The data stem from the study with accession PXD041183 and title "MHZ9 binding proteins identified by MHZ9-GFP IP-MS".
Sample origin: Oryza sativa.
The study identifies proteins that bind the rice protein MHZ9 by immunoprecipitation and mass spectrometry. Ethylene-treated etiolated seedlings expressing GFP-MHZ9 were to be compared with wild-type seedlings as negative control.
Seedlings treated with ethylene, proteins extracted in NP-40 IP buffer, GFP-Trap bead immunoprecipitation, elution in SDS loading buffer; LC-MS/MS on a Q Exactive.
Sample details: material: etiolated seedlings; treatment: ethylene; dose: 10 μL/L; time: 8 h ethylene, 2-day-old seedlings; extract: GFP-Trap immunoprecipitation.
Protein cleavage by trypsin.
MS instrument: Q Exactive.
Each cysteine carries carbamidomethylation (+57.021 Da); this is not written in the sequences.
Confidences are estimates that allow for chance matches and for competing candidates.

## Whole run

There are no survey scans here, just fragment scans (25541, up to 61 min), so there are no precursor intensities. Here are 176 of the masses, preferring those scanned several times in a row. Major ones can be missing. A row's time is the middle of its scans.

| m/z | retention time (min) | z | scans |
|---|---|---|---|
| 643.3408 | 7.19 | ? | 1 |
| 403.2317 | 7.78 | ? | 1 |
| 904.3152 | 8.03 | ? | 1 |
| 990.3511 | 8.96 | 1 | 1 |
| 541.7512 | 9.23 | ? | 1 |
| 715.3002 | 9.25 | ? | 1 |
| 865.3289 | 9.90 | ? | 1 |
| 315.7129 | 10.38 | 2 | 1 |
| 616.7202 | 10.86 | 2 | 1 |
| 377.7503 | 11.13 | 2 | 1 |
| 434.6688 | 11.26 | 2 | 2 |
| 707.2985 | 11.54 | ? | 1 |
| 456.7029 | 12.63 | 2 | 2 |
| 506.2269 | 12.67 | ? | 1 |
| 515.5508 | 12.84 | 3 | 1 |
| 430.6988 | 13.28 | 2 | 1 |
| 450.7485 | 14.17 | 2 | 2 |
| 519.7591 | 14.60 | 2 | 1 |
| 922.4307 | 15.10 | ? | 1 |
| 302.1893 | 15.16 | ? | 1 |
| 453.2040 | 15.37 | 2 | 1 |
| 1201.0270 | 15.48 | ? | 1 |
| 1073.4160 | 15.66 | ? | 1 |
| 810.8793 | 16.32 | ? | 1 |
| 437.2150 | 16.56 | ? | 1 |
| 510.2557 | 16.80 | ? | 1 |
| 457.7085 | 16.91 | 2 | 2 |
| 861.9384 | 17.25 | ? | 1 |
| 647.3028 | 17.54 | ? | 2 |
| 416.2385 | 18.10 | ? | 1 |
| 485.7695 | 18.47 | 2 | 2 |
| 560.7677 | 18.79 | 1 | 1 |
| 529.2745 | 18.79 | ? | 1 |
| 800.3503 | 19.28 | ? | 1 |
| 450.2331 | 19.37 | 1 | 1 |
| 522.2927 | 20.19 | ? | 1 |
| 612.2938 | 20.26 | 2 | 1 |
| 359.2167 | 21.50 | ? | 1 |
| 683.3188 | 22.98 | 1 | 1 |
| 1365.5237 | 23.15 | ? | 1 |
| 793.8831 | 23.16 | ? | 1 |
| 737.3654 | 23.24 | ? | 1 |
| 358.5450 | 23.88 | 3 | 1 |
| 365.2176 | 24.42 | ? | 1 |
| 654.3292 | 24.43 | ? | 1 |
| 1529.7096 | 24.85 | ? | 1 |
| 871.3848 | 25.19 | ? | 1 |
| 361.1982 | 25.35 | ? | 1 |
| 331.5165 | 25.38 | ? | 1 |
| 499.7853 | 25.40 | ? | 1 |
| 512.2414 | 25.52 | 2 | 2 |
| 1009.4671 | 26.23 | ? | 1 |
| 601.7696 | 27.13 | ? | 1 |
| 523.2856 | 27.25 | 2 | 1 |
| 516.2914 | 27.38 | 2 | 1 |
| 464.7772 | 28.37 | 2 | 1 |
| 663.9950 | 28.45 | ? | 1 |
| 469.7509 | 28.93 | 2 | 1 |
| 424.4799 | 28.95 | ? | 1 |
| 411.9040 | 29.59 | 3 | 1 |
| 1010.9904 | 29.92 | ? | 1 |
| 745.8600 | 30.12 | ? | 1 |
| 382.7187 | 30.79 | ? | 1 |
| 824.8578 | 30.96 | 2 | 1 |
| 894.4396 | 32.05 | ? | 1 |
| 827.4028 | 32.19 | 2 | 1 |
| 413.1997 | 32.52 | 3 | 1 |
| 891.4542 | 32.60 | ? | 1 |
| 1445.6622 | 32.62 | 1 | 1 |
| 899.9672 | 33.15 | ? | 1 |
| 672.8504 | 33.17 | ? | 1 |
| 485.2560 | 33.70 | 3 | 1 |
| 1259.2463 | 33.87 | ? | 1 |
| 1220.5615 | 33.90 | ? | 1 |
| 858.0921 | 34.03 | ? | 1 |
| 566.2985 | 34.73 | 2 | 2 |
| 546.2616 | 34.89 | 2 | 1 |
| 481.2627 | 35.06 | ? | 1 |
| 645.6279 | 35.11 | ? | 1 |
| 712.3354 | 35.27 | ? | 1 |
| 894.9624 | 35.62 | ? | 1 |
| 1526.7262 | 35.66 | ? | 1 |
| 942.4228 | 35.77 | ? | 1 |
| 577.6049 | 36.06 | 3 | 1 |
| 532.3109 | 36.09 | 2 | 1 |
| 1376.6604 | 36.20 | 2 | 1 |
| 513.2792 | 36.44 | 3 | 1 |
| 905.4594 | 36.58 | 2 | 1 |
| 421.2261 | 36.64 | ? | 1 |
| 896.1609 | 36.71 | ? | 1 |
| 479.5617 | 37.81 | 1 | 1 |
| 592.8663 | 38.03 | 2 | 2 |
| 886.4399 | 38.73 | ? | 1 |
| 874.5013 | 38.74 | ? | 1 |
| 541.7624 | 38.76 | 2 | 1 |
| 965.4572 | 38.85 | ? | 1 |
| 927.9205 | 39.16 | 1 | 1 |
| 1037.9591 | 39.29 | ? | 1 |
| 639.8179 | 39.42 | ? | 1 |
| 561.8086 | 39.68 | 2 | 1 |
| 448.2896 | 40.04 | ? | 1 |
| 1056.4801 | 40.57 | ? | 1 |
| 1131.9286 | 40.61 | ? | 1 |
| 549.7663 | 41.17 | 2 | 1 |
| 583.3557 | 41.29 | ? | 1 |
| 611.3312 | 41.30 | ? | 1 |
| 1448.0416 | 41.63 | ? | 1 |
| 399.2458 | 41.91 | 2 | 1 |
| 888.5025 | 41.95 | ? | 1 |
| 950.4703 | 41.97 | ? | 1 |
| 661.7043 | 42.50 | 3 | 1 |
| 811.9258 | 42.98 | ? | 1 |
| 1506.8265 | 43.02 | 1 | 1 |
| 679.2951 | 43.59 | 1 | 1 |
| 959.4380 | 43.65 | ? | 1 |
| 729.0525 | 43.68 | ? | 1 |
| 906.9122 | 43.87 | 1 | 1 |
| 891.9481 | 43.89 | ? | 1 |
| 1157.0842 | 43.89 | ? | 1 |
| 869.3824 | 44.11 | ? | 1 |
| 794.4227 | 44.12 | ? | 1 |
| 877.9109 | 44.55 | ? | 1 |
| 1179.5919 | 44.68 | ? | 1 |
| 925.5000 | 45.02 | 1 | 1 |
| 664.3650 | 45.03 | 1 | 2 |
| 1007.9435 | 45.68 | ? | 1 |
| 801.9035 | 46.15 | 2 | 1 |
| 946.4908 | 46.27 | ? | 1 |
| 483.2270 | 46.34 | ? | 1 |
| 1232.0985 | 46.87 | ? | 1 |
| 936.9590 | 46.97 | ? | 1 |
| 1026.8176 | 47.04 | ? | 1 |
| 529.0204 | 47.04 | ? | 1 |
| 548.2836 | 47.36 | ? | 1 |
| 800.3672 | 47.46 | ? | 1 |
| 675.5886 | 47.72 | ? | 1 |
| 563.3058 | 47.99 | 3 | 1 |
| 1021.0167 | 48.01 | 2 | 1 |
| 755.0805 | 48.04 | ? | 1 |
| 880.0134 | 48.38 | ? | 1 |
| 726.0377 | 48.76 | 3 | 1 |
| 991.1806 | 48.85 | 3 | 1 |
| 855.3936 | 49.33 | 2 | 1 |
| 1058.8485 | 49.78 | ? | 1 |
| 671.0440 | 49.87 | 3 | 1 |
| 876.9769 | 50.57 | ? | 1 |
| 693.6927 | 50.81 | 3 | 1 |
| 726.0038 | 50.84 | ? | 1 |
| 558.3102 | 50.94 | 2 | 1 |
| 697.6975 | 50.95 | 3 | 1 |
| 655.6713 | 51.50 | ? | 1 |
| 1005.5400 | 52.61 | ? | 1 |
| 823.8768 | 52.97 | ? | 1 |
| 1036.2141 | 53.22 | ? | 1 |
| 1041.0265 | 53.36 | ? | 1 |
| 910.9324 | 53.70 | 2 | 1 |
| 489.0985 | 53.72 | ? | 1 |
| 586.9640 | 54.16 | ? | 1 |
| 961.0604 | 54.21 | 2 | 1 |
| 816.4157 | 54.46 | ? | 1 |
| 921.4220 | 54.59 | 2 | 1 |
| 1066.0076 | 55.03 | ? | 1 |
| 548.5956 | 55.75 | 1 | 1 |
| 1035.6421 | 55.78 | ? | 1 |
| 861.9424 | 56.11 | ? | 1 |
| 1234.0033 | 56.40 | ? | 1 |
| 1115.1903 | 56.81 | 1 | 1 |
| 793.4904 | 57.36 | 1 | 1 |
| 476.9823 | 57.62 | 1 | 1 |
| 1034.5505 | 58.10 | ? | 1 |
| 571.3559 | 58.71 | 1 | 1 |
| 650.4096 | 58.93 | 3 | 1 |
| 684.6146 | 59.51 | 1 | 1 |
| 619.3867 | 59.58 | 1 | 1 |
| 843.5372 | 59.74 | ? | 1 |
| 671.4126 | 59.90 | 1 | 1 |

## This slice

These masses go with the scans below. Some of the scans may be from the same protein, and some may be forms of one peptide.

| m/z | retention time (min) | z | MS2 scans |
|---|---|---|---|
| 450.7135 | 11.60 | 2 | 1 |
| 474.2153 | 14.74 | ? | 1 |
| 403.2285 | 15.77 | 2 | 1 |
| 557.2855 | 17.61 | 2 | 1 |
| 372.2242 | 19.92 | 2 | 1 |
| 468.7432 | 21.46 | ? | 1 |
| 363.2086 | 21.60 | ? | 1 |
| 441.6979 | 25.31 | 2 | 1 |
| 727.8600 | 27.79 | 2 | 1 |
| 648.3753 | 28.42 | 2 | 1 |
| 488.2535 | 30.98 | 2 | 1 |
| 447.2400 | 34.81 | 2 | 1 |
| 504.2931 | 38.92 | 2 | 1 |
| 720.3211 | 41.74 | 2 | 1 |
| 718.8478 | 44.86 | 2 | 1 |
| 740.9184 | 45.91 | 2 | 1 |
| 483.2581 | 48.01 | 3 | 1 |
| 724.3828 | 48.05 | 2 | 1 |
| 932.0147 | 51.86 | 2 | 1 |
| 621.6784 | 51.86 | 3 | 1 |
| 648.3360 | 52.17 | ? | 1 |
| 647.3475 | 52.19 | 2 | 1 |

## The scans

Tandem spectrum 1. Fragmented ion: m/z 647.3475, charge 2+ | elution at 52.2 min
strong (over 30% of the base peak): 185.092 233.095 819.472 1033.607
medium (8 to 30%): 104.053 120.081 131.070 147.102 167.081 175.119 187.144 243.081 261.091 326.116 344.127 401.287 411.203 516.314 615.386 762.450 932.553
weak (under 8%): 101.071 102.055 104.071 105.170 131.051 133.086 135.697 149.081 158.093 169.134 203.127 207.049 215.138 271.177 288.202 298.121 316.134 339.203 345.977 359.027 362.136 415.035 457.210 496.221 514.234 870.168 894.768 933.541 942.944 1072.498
Peak identities: y7+ = 819.472 | a2+ = 233.095 | y9+ = 1033.607 | b3-H2O+ = 344.127 | y8+ = 932.553 | y3+ = 401.287 | y6+ = 762.450 | int. TL-CO = 187.144 | y5+ = 615.386 | y1+ = 175.119 | b2+ = 261.091 | y4+ = 516.314 | b2-H2O+ = 243.081 | imm(F) = 120.081 | imm(M) = 104.053 | a1+ = 102.055 | b3+ = 362.136 | y2-NH3+ = 271.177 | b5-H2O+ = 514.234 | b4-H2O+ = 457.210 | y2+ = 288.202 | int. TL = 215.138 | y1-NH3+ = 158.093
Proposed peptides: {"EMTLGFVDLLR": "firm, 99%"}
Protein: Ribulose bisphosphate carboxylase large chain (rbcL, P0C512)

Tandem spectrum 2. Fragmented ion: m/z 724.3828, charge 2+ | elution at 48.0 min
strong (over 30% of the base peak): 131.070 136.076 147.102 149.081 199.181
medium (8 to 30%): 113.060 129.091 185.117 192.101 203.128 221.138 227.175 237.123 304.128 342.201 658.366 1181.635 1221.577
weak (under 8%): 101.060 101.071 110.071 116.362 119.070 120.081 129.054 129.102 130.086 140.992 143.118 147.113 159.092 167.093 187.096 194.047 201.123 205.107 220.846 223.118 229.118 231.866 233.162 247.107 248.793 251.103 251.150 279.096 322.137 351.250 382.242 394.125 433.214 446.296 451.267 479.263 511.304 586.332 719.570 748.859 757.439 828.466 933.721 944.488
Peak identities: imm(Y) = 136.076 | a2+ = 199.181 | y10+ = 1221.577 | b3+ = 342.201 | b2+ = 227.175 | y5+ = 658.366 | y1+ = 147.113 | imm(F) = 120.081 | y1-H2O+ = 129.102 | y6+ = 757.439 | int. DYD = 394.125 | y4+ = 511.304 | y7+ = 828.466 | imm(H) = 110.071 | y1-NH3+ = 130.086
Proposed peptides: {"LLDYDAVFNHLK": "firm, 99%"}
Protein: Os07g0264100 protein (Os07g0264100, B9FWI5)

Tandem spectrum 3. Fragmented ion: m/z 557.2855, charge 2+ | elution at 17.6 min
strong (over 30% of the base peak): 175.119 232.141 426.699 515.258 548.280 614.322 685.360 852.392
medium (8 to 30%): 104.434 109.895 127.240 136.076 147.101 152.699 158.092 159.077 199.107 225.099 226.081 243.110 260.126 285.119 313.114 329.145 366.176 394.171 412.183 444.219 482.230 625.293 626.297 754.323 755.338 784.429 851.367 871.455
Peak identities: y2+ = 232.141 | y7+ = 685.360 | y6+ = 614.322 | y1+ = 175.119 | y5+ = 515.258 | parent-H2O++ = 548.280 | y9+ = 871.455 | b2-H2O+ = 225.099 | b2-NH3+ = 226.081 | y4+ = 444.219 | b3-NH3+ = 313.114 | b4-NH3+ = 412.183 | y1-NH3+ = 158.092 | b2+ = 243.110 | b5-H2O+ = 482.230 | y8+ = 784.429
Proposed peptides: {"QNSVAVAPDGR": "firm, 99%"}
Protein: Phenylalanine ammonia-lyase (Os02g0626400, A3A985)

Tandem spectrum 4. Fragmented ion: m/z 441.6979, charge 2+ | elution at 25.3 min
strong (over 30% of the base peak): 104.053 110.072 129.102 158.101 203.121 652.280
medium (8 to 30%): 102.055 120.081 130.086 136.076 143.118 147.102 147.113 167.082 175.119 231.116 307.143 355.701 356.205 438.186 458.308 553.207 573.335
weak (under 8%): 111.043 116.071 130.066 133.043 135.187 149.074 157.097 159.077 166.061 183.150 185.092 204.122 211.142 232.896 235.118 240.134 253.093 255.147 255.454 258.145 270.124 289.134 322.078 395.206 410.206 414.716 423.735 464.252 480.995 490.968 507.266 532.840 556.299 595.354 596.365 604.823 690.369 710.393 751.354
Peak identities: a2+ = 203.121 | imm(M) = 104.053 | y1-H2O+ = 129.102 | y5+ = 652.280 | y1+ = 147.113 | y2+ = 307.143 | y1-NH3+ = 130.086 | y3+ = 438.186 | b2+ = 231.116 | y4+ = 553.207 | imm(C(cam)) = 133.043 | a2+ isotope = 204.122 | y2-H2O+ = 289.134 | y6+ = 751.354
Proposed peptides: {"MVVDMCK": "firm, 99%"}
Protein: Elongation factor 2 (Os02g0519900, A3A7F2)

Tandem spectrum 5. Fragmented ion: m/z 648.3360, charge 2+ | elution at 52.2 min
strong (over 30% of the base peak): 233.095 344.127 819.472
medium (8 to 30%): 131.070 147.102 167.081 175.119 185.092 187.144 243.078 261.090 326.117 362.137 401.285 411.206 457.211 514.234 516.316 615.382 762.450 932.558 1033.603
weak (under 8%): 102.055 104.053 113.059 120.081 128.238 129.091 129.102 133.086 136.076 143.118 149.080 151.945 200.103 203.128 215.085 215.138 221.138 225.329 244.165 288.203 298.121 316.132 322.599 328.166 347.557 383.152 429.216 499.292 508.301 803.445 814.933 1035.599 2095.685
Peak identities: y7+ = 819.472 | int. TL-CO = 187.144 | y9+ = 1033.603 | y5+ = 615.382 | y8+ = 932.558 | y6+ = 762.450 | y4+ = 516.316 | y1+ = 175.119 | y3+ = 401.285 | imm(F) = 120.081 | y2+ = 288.203 | int. TL = 215.138 | imm(M) = 104.053 | y4-NH3+ = 499.292 | y9-H2O++ = 508.301
Proposed peptides: {"DM(ox)TLGFVDLLR": "firm, 99%"}
Protein: a variant or close relative of Ribulose bisphosphate carboxylase large chain (rbcL, P0C512)

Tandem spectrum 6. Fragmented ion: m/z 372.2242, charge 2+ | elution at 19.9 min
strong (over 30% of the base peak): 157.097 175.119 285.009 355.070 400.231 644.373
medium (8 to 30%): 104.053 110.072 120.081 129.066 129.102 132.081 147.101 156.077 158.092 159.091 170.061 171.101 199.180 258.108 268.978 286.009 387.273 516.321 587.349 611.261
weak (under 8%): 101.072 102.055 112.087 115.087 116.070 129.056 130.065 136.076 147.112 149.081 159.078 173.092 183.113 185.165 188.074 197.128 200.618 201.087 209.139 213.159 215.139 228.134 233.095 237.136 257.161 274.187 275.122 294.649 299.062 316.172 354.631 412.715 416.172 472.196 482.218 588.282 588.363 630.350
Peak identities: y6+ = 644.373 | y1+ = 175.119 | b2+ = 157.097 | y3+ = 387.273 | y5+ = 587.349 | a2+ = 129.102 | y1-NH3+ = 158.092 | int. GAE = 258.108 | y2+ = 274.187 | y2-NH3+ = 257.161 | imm(E) = 102.055 | b3+ = 228.134 | imm(R-NH3) = 112.087
Proposed peptides: {"VGAEIVR": "firm, 99%"}
Protein: Chaperonin 60 beta (Os06g0114000, Q0DF58)

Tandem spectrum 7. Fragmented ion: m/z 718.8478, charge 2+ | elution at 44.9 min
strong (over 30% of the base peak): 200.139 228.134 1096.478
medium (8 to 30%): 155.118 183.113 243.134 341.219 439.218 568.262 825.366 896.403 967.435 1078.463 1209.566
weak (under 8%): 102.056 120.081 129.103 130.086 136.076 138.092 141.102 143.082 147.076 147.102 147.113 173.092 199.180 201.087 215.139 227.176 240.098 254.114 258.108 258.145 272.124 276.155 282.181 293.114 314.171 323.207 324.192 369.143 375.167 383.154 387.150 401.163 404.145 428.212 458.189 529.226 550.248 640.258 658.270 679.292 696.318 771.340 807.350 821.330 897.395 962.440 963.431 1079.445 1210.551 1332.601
Peak identities: a2+ = 200.139 | b2+ = 228.134 | y9+ = 1096.478 | b3+ = 341.219 | y8+ = 967.435 | y10+ = 1209.566 | y7+ = 896.403 | int. IE = 243.134 | y9-H2O+ = 1078.463 | y3+ = 439.218 | y6+ = 825.366 | y4+ = 568.262 | y1+ = 147.113 | int. IE-CO = 215.139 | y5+ = 696.318 | imm(Y) = 136.076 | int. LI-CO = 199.180 | int. EQ-H2O = 240.098 | int. EA = 201.087 | b3-NH3+ = 324.192 | y1-NH3+ = 130.086 | int. IEA = 314.171 | int. EQ = 258.108 | y2-H2O+ = 258.145 | y2+ = 276.155 | y5-NH3+ = 679.292 | b3-H2O+ = 323.207 | y1-H2O+ = 129.103 | int. EY = 293.114 | imm(E) = 102.056 | int. EQE-H2O = 369.143 | y4-H2O+ = 550.248 | int. EAA = 272.124 | int. LI = 227.176 | int. AEQE = 458.189 | y6-H2O+ = 807.350 | y9-NH3+ = 1079.445 | int. EA-CO = 173.092 | int. EAA-H2O = 254.114 | int. EQE = 387.150 | int. AA = 143.082
Proposed peptides: {"NLIEAAEQEYEK": "firm, 99%"}
Protein: Chaperonin 60 beta (Os06g0114000, Q0DF58)

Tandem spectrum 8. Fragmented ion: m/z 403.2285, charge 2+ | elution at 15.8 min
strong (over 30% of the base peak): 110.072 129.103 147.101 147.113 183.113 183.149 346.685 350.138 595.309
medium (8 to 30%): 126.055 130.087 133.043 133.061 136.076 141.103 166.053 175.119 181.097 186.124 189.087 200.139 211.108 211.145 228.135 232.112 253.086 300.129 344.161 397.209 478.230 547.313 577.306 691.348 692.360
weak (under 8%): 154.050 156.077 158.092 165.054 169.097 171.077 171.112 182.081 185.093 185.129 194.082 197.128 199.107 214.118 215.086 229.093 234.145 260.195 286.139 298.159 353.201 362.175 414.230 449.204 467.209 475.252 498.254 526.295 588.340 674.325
Peak identities: y1-H2O+ = 129.103 | y5+ = 595.309 | y6++ = 346.685 | a2+ = 183.149 | y1+ = 147.113 | y1-NH3+ = 130.087 | imm(Y) = 136.076 | y6+ = 692.360 | y3+ = 397.209 | b2+ = 211.145 | int. PTY-H2O = 344.161 | y5++ = 298.159 | y4+ = 498.254 | int. PTYS = 449.204 | y2+ = 234.145 | int. PTY = 362.175
Proposed peptides: {"IPPTYSK": "good, 90%"}
Protein: Ribulose bisphosphate carboxylase large chain (rbcL, P0C512)

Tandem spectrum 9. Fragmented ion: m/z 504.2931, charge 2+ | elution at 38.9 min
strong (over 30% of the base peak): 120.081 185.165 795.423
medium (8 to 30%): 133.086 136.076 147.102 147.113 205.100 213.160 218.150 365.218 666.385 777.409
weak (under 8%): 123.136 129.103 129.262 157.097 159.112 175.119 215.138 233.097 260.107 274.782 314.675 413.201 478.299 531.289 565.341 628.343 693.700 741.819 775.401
Peak identities: a2+ = 185.165 | y7+ = 795.423 | imm(F) = 120.081 | b2+ = 213.160 | y3+ = 365.218 | y6+ = 666.385 | y1+ = 147.113 | y2+ = 218.150 | y7-H2O+ = 777.409 | y5+ = 565.341 | y1-H2O+ = 129.103 | y4+ = 478.299
Proposed peptides: {"VLETSIFAK": "firm, 99%"}
Protein: Phenylalanine ammonia-lyase (Os02g0626400, A3A985)

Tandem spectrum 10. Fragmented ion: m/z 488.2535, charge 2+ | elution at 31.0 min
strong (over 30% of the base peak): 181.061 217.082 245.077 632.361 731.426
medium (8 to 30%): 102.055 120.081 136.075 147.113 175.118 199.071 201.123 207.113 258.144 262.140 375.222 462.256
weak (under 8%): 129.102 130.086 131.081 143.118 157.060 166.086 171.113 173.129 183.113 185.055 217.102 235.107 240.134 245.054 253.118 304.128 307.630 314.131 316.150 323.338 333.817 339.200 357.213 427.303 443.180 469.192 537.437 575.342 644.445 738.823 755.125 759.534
Peak identities: a2+ = 217.082 | b2+ = 245.077 | y6+ = 632.361 | y7+ = 731.426 | y2+ = 262.140 | y4+ = 462.256 | y1+ = 147.113 | y3+ = 375.222 | imm(E) = 102.055 | int. GLS = 258.144 | int. LS = 201.123 | y5+ = 575.342 | int. LS-CO = 173.129 | y1-H2O+ = 129.102 | a3+ = 316.150 | int. GL = 171.113 | y1-NH3+ = 130.086 | int. GLS-H2O = 240.134 | int. GL-CO = 143.118 | int. LS-H2O = 183.113 | y3-H2O+ = 357.213
Proposed peptides: {"DEVGLSLDK": "firm, 99%"}
Protein: Chaperonin 60 beta (Os06g0114000, Q0DF58)

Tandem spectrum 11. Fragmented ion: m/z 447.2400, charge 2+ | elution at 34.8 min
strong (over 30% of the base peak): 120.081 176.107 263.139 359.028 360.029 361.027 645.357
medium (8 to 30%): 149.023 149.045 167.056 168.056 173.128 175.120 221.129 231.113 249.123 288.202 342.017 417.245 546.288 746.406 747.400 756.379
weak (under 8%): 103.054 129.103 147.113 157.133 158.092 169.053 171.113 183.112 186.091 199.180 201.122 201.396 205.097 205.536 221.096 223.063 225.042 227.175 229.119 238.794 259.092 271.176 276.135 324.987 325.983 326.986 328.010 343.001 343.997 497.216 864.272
Peak identities: imm(F) = 120.081 | y5+ = 645.357 | a2+ = 221.129 | y6+ = 746.406 | y4+ = 546.288 | y2+ = 288.202 | y1+ = 175.120 | y3+ = 417.245 | b2+ = 249.123 | b2-H2O+ = 231.113 | y2-NH3+ = 271.176 | y1-NH3+ = 158.092
Proposed peptides: {"FTVEELR": "firm, 99%"}
Protein: Elongation factor 2 (Os02g0519900, A3A7F2)

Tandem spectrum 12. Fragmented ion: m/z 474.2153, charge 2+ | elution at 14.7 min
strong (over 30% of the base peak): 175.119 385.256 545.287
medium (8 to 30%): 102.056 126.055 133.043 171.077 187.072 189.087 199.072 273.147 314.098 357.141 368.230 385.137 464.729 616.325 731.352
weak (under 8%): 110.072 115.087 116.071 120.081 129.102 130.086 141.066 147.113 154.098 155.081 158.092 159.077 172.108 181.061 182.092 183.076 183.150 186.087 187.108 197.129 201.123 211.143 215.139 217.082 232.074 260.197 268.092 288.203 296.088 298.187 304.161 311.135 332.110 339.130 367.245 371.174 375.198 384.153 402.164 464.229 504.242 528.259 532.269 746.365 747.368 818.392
Peak identities: y3+ = 385.256 | y1+ = 175.119 | y4+ = 545.287 | y5+ = 616.325 | b3-H2O+ = 314.098 | imm(C(cam)) = 133.043 | y6+ = 731.352 | b4-H2O+ = 385.137 | a1+ = 102.056 | b2-H2O+ = 199.072 | a2+ = 189.087 | int. DA = 187.072 | y3-NH3+ = 368.230 | y4++ = 273.147 | int. DA-CO = 159.077 | int. PI-CO = 183.150 | y4-NH3+ = 528.259 | y2+ = 288.203 | int. AC = 232.074 | y1-NH3+ = 158.092 | b2+ = 217.082 | y3-H2O+ = 367.245 | int. CPI = 371.174 | int. PI = 211.143 | b3+ = 332.110
Proposed peptides: {"ESDACPIR": "firm, 99%"}
Protein: Elongation factor 2 (Os02g0519900, A3A7F2)

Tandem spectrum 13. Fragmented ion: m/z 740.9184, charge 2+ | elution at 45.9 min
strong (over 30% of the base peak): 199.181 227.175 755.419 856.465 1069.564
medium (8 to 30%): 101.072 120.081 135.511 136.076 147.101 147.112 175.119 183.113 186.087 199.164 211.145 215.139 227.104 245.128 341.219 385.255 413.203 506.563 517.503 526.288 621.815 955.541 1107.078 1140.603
Peak identities: y6+ = 755.419 | y7+ = 856.465 | a2+ = 199.181 | y9+ = 1069.564 | b2+ = 227.175 | int. NA = 186.087 | y3+ = 385.255 | y8+ = 955.541 | b5+ = 526.288 | int. LP = 211.145 | y1+ = 175.119 | y10+ = 1140.603 | b3+ = 341.219
Proposed peptides: {"LLNANVTPCLPLR": "firm, 99%"}
Protein: Phenylalanine ammonia-lyase (Os02g0626400, A3A985)

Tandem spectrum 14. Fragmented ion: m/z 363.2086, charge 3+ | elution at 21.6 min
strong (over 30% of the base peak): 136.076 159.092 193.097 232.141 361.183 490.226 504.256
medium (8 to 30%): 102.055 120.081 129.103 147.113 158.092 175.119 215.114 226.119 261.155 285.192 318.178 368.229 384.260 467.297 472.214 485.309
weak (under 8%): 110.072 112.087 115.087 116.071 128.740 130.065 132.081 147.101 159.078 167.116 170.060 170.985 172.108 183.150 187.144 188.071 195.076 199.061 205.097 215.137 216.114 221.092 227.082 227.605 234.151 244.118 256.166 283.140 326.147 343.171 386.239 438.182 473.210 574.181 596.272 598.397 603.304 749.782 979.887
Peak identities: y4+ = 490.226 | y3+ = 361.183 | y2+ = 232.141 | y1+ = 175.119 | b5-H2O+ = 467.297 | imm(E) = 102.055 | b5+ = 485.309 | y4-H2O+ = 472.214 | y1-NH3+ = 158.092 | b4+ = 384.260 | y2-NH3+ = 215.114 | b3+ = 285.192 | y3-H2O+ = 343.171 | b6+ = 598.397 | int. GVV = 256.166 | imm(R-NH3) = 112.087 | b5-H2O++ = 234.151
Proposed peptides: {"KGVVTLEEGR": "firm, 99%"}
Protein: Chaperonin 60 beta (Os06g0114000, Q0DF58)

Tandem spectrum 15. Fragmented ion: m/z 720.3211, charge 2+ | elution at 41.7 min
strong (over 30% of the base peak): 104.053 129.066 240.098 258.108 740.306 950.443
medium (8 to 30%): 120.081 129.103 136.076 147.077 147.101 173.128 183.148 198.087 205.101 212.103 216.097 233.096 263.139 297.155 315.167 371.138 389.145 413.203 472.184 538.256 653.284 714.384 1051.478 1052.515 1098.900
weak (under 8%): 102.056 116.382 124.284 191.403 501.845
Peak identities: y8+ = 950.443 | b2-H2O+ = 240.098 | b2+ = 258.108 | imm(M) = 104.053 | y6+ = 740.306 | int. MT = 233.096 | y9+ = 1051.478 | y4+ = 538.256 | imm(F) = 120.081 | b3-H2O+ = 371.138 | y5+ = 653.284 | b4-H2O+ = 472.184 | int. MT-CO = 205.101 | y1-H2O+ = 129.103 | int. PLSD = 413.203 | b3+ = 389.145 | a1+ = 102.056
Proposed peptides: {"EQMTPLSDFEDK": "firm, 99%"}
Protein: Elongation factor 2 (Os02g0519900, A3A7F2)

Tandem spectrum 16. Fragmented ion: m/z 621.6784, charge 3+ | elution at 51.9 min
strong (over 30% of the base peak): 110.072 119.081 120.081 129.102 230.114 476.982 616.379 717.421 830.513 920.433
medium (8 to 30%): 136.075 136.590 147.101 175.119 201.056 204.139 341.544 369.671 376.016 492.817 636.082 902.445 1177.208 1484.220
Peak identities: y7+ = 717.421 | y6+ = 616.379 | b2+ = 230.114 | y8+ = 830.513 | b8+ = 920.433 | y1+ = 175.119 | imm(Y) = 136.075
Proposed peptides: {"TQYLDDIAILTGATVIR": "good, 90%"}
Protein: Chaperonin 60 beta (Os06g0114000, Q0DF58)

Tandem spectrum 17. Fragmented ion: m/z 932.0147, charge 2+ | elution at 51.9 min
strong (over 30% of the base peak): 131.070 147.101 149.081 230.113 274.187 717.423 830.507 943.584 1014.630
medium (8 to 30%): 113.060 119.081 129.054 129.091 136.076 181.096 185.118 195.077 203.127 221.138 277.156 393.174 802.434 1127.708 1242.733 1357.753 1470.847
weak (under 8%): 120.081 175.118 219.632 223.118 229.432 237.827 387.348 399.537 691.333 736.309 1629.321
The same neutral mass as scan 16, in a different charge state and at about the same time. Recurring here: scan 16's b2+, y1+, y7+ and y8+.
Peak identities: b2+ = 230.113 | y10+ = 1014.630 | y8+ = 830.507 | y9+ = 943.584 | y7+ = 717.423 | y12+ = 1242.733 | y13+ = 1357.753 | b3+ = 393.174 | imm(Y) = 136.076 | y11+ = 1127.708 | y14+ = 1470.847 | int. YL = 277.156 | b6+ = 736.309 | y1+ = 175.118
Proposed peptides: {"TQYLDDIAILTGATVIR": "firm, 99%"}
Protein: Chaperonin 60 beta (Os06g0114000, Q0DF58)

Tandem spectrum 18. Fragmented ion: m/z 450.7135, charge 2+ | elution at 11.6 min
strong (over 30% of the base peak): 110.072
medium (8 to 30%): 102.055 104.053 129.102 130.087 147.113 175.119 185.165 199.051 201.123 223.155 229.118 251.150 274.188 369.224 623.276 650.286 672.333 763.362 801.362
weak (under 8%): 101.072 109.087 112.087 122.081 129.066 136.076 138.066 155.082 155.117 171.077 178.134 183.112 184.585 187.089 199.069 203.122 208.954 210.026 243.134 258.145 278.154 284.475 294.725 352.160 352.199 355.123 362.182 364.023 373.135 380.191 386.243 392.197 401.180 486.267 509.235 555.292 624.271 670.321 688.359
Peak identities: imm(H) = 110.072 | a2+ = 223.155 | y1-H2O+ = 129.102 | b2+ = 251.150 | y1+ = 147.113 | imm(M) = 104.053 | y1-NH3+ = 130.087 | y6+ = 763.362 | imm(E) = 102.055 | b5+ = 623.276 | y5+ = 650.286 | b3+ = 380.191 | int. LE = 243.134 | y2+ = 278.154 | a3+ = 352.199 | y3+ = 392.197 | int. EEN = 373.135 | b4+ = 509.235 | b3-H2O+ = 362.182 | int. EEN-H2O = 355.123
Proposed peptides: {"HLEENMK": "good, 90%"}
Protein: Phenylalanine ammonia-lyase (Os02g0626400, A3A985)

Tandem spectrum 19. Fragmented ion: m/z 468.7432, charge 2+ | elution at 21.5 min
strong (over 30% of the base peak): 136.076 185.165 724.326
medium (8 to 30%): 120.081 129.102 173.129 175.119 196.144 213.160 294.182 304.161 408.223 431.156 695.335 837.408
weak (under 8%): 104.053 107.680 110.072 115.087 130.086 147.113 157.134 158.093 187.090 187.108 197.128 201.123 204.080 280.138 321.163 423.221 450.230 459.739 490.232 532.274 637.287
Peak identities: a2+ = 185.165 | y6+ = 724.326 | b2+ = 213.160 | y1-H2O+ = 129.102 | imm(F) = 120.081 | y7+ = 837.408 | y3+ = 408.223 | y2+ = 294.182 | int. LS-CO = 173.129 | parent-H2O++ = 459.739 | y1+ = 147.113 | y1-NH3+ = 130.086 | int. LS = 201.123 | y5+ = 637.287
Proposed peptides: {"VLSNDNFK": "firm, 99%"}
Protein: Chaperonin 60 beta (Os06g0114000, Q0DF58)

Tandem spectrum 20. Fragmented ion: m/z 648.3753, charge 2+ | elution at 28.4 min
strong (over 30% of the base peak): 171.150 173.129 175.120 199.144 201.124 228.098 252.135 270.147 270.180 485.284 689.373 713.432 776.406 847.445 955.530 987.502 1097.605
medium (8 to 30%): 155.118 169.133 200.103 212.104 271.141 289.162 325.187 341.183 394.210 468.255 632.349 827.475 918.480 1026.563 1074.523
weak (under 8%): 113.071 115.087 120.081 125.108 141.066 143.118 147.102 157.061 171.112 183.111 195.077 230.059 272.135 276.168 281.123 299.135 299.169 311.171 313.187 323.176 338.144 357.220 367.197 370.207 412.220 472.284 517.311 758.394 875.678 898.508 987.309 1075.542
Peak identities: a2+ = 171.150 | b2+ = 199.144 | y6+ = 713.432 | y11+ = 1097.605 | y9+ = 955.530 | b3+ = 270.180 | y1+ = 175.120 | y7+ = 827.475 | y10+ = 1026.563 | int. AAG = 200.103 | int. PVQ = 325.187 | int. AAGA = 271.141 | y4+ = 517.311 | y6++ = 357.220 | y8+ = 898.508 | y2+ = 276.168 | int. NPV = 311.171 | int. VAAG = 299.169
Proposed peptides: {"VVAAGANPVQITR": "firm, 99%"}
Protein: Chaperonin 60 beta (Os06g0114000, Q0DF58)

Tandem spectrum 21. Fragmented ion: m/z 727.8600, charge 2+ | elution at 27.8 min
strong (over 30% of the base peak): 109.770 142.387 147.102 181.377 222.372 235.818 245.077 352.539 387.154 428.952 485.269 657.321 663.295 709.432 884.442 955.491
Peak identities: y8+ = 884.442 | y9+ = 955.491 | b4+ = 387.154
Proposed peptides: {"AADELAGSHLDEVK": "tentative, 60%"}
Protein: Phenylalanine ammonia-lyase (Os02g0626400, A3A985), if the peptide is right

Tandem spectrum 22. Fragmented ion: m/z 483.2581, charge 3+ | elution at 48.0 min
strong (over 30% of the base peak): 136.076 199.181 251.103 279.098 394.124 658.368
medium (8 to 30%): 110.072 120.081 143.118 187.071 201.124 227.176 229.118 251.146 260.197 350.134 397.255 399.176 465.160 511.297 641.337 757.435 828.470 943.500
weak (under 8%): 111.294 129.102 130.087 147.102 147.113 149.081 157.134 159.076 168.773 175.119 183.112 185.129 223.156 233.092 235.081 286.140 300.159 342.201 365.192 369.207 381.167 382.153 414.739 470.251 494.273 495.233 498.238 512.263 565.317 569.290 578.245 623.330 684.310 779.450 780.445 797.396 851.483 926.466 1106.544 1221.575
Same neutral mass as scan 2, in a different charge state and at about the same time. Shared peaks include that scan's b2+, b3+, y1+, y4+, y5+, y6+, y7+ and y10+.
Peak identities: int. DY-CO = 251.103 | a2+ = 199.181 | y5+ = 658.368 | imm(Y) = 136.076 | int. DY = 279.098 | int. DYD = 394.124 | y8+ = 943.500 | y7+ = 828.470 | int. FNH = 399.176 | y6+ = 757.435 | imm(F) = 120.081 | imm(H) = 110.072 | y3+ = 397.255 | int. DYDA = 465.160 | y2+ = 260.197 | b2+ = 227.176 | int. LD = 229.118 | y5-NH3+ = 641.337 | int. LD-CO = 201.124 | y4+ = 511.297 | int. DA = 187.071 | int. YDA = 350.134 | y1-H2O+ = 129.102 | int. DA-CO = 159.076 | y1+ = 147.113 | y1-NH3+ = 130.087 | int. NHL = 365.192 | int. FNHL = 512.263 | b3+ = 342.201 | y7++ = 414.739 | y8-NH3+ = 926.466 | y4-NH3+ = 494.273 | int. DAV = 286.140 | y10+ = 1221.575
Proposed peptides: {"LLDYDAVFNHLK": "firm, 99%"}
Protein: Os07g0264100 protein (Os07g0264100, B9FWI5)

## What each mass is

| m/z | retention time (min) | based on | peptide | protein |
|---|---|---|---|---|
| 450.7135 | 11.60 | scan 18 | HLEENMK | Phenylalanine ammonia-lyase (A3A985) |
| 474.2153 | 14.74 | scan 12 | ESDACPIR | Elongation factor 2 (A3A7F2) |
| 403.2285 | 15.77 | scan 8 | IPPTYSK | rbcL |
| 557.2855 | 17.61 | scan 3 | QNSVAVAPDGR | Phenylalanine ammonia-lyase (A3A985) |
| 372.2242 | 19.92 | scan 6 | VGAEIVR | Chaperonin 60 beta (Q0DF58) |
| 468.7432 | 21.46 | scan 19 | VLSNDNFK | Chaperonin 60 beta (Q0DF58) |
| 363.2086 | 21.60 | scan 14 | KGVVTLEEGR | Chaperonin 60 beta (Q0DF58) |
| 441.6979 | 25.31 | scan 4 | MVVDMCK | Elongation factor 2 (A3A7F2) |
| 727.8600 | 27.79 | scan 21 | AADELAGSHLDEVK (uncertain) | Phenylalanine ammonia-lyase (A3A985), if the peptide is right |
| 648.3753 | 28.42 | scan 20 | VVAAGANPVQITR | Chaperonin 60 beta (Q0DF58) |
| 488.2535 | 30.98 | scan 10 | DEVGLSLDK | Chaperonin 60 beta (Q0DF58) |
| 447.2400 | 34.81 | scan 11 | FTVEELR | Elongation factor 2 (A3A7F2) |
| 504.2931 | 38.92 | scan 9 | VLETSIFAK | Phenylalanine ammonia-lyase (A3A985) |
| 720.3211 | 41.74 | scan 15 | EQMTPLSDFEDK | Elongation factor 2 (A3A7F2) |
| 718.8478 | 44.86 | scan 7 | NLIEAAEQEYEK | Chaperonin 60 beta (Q0DF58) |
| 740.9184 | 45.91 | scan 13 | LLNANVTPCLPLR | Phenylalanine ammonia-lyase (A3A985) |
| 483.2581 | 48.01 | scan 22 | LLDYDAVFNHLK | Os07g0264100 protein (B9FWI5) |
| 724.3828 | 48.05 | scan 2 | LLDYDAVFNHLK | Os07g0264100 protein (B9FWI5) |
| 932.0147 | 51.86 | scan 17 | TQYLDDIAILTGATVIR | Chaperonin 60 beta (Q0DF58) |
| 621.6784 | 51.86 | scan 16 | TQYLDDIAILTGATVIR | Chaperonin 60 beta (Q0DF58) |
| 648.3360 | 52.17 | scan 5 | DM(ox)TLGFVDLLR | a variant or close relative of rbcL |
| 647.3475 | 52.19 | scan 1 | EMTLGFVDLLR | rbcL |

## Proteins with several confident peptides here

- Scans 1, 5 and 8: 3 peptides of Ribulose bisphosphate carboxylase large chain (rbcL, P0C512) or of its close relatives.
- Scans 3, 9, 13 and 18: 4 peptides of Phenylalanine ammonia-lyase (Os02g0626400, A3A985). These scans cover residues 187-199, 222-232, 529-535 and 612-620 of its 718 residues. Scan 21 may belong here too.
- Scans 4, 11, 12 and 15: 4 peptides of Elongation factor 2 (Os02g0519900, A3A7F2). These scans cover residues 4-10, 472-479, 646-652 and 831-842 of its 843 residues.
- Scans 6, 7, 10, 14, 16, 17, 19 and 20: 7 peptides of Chaperonin 60 beta (Os06g0114000, Q0DF58). These scans cover residues 162-174, 227-236, 341-366, 406-417, 495-501 and 526-533 of its 601 residues.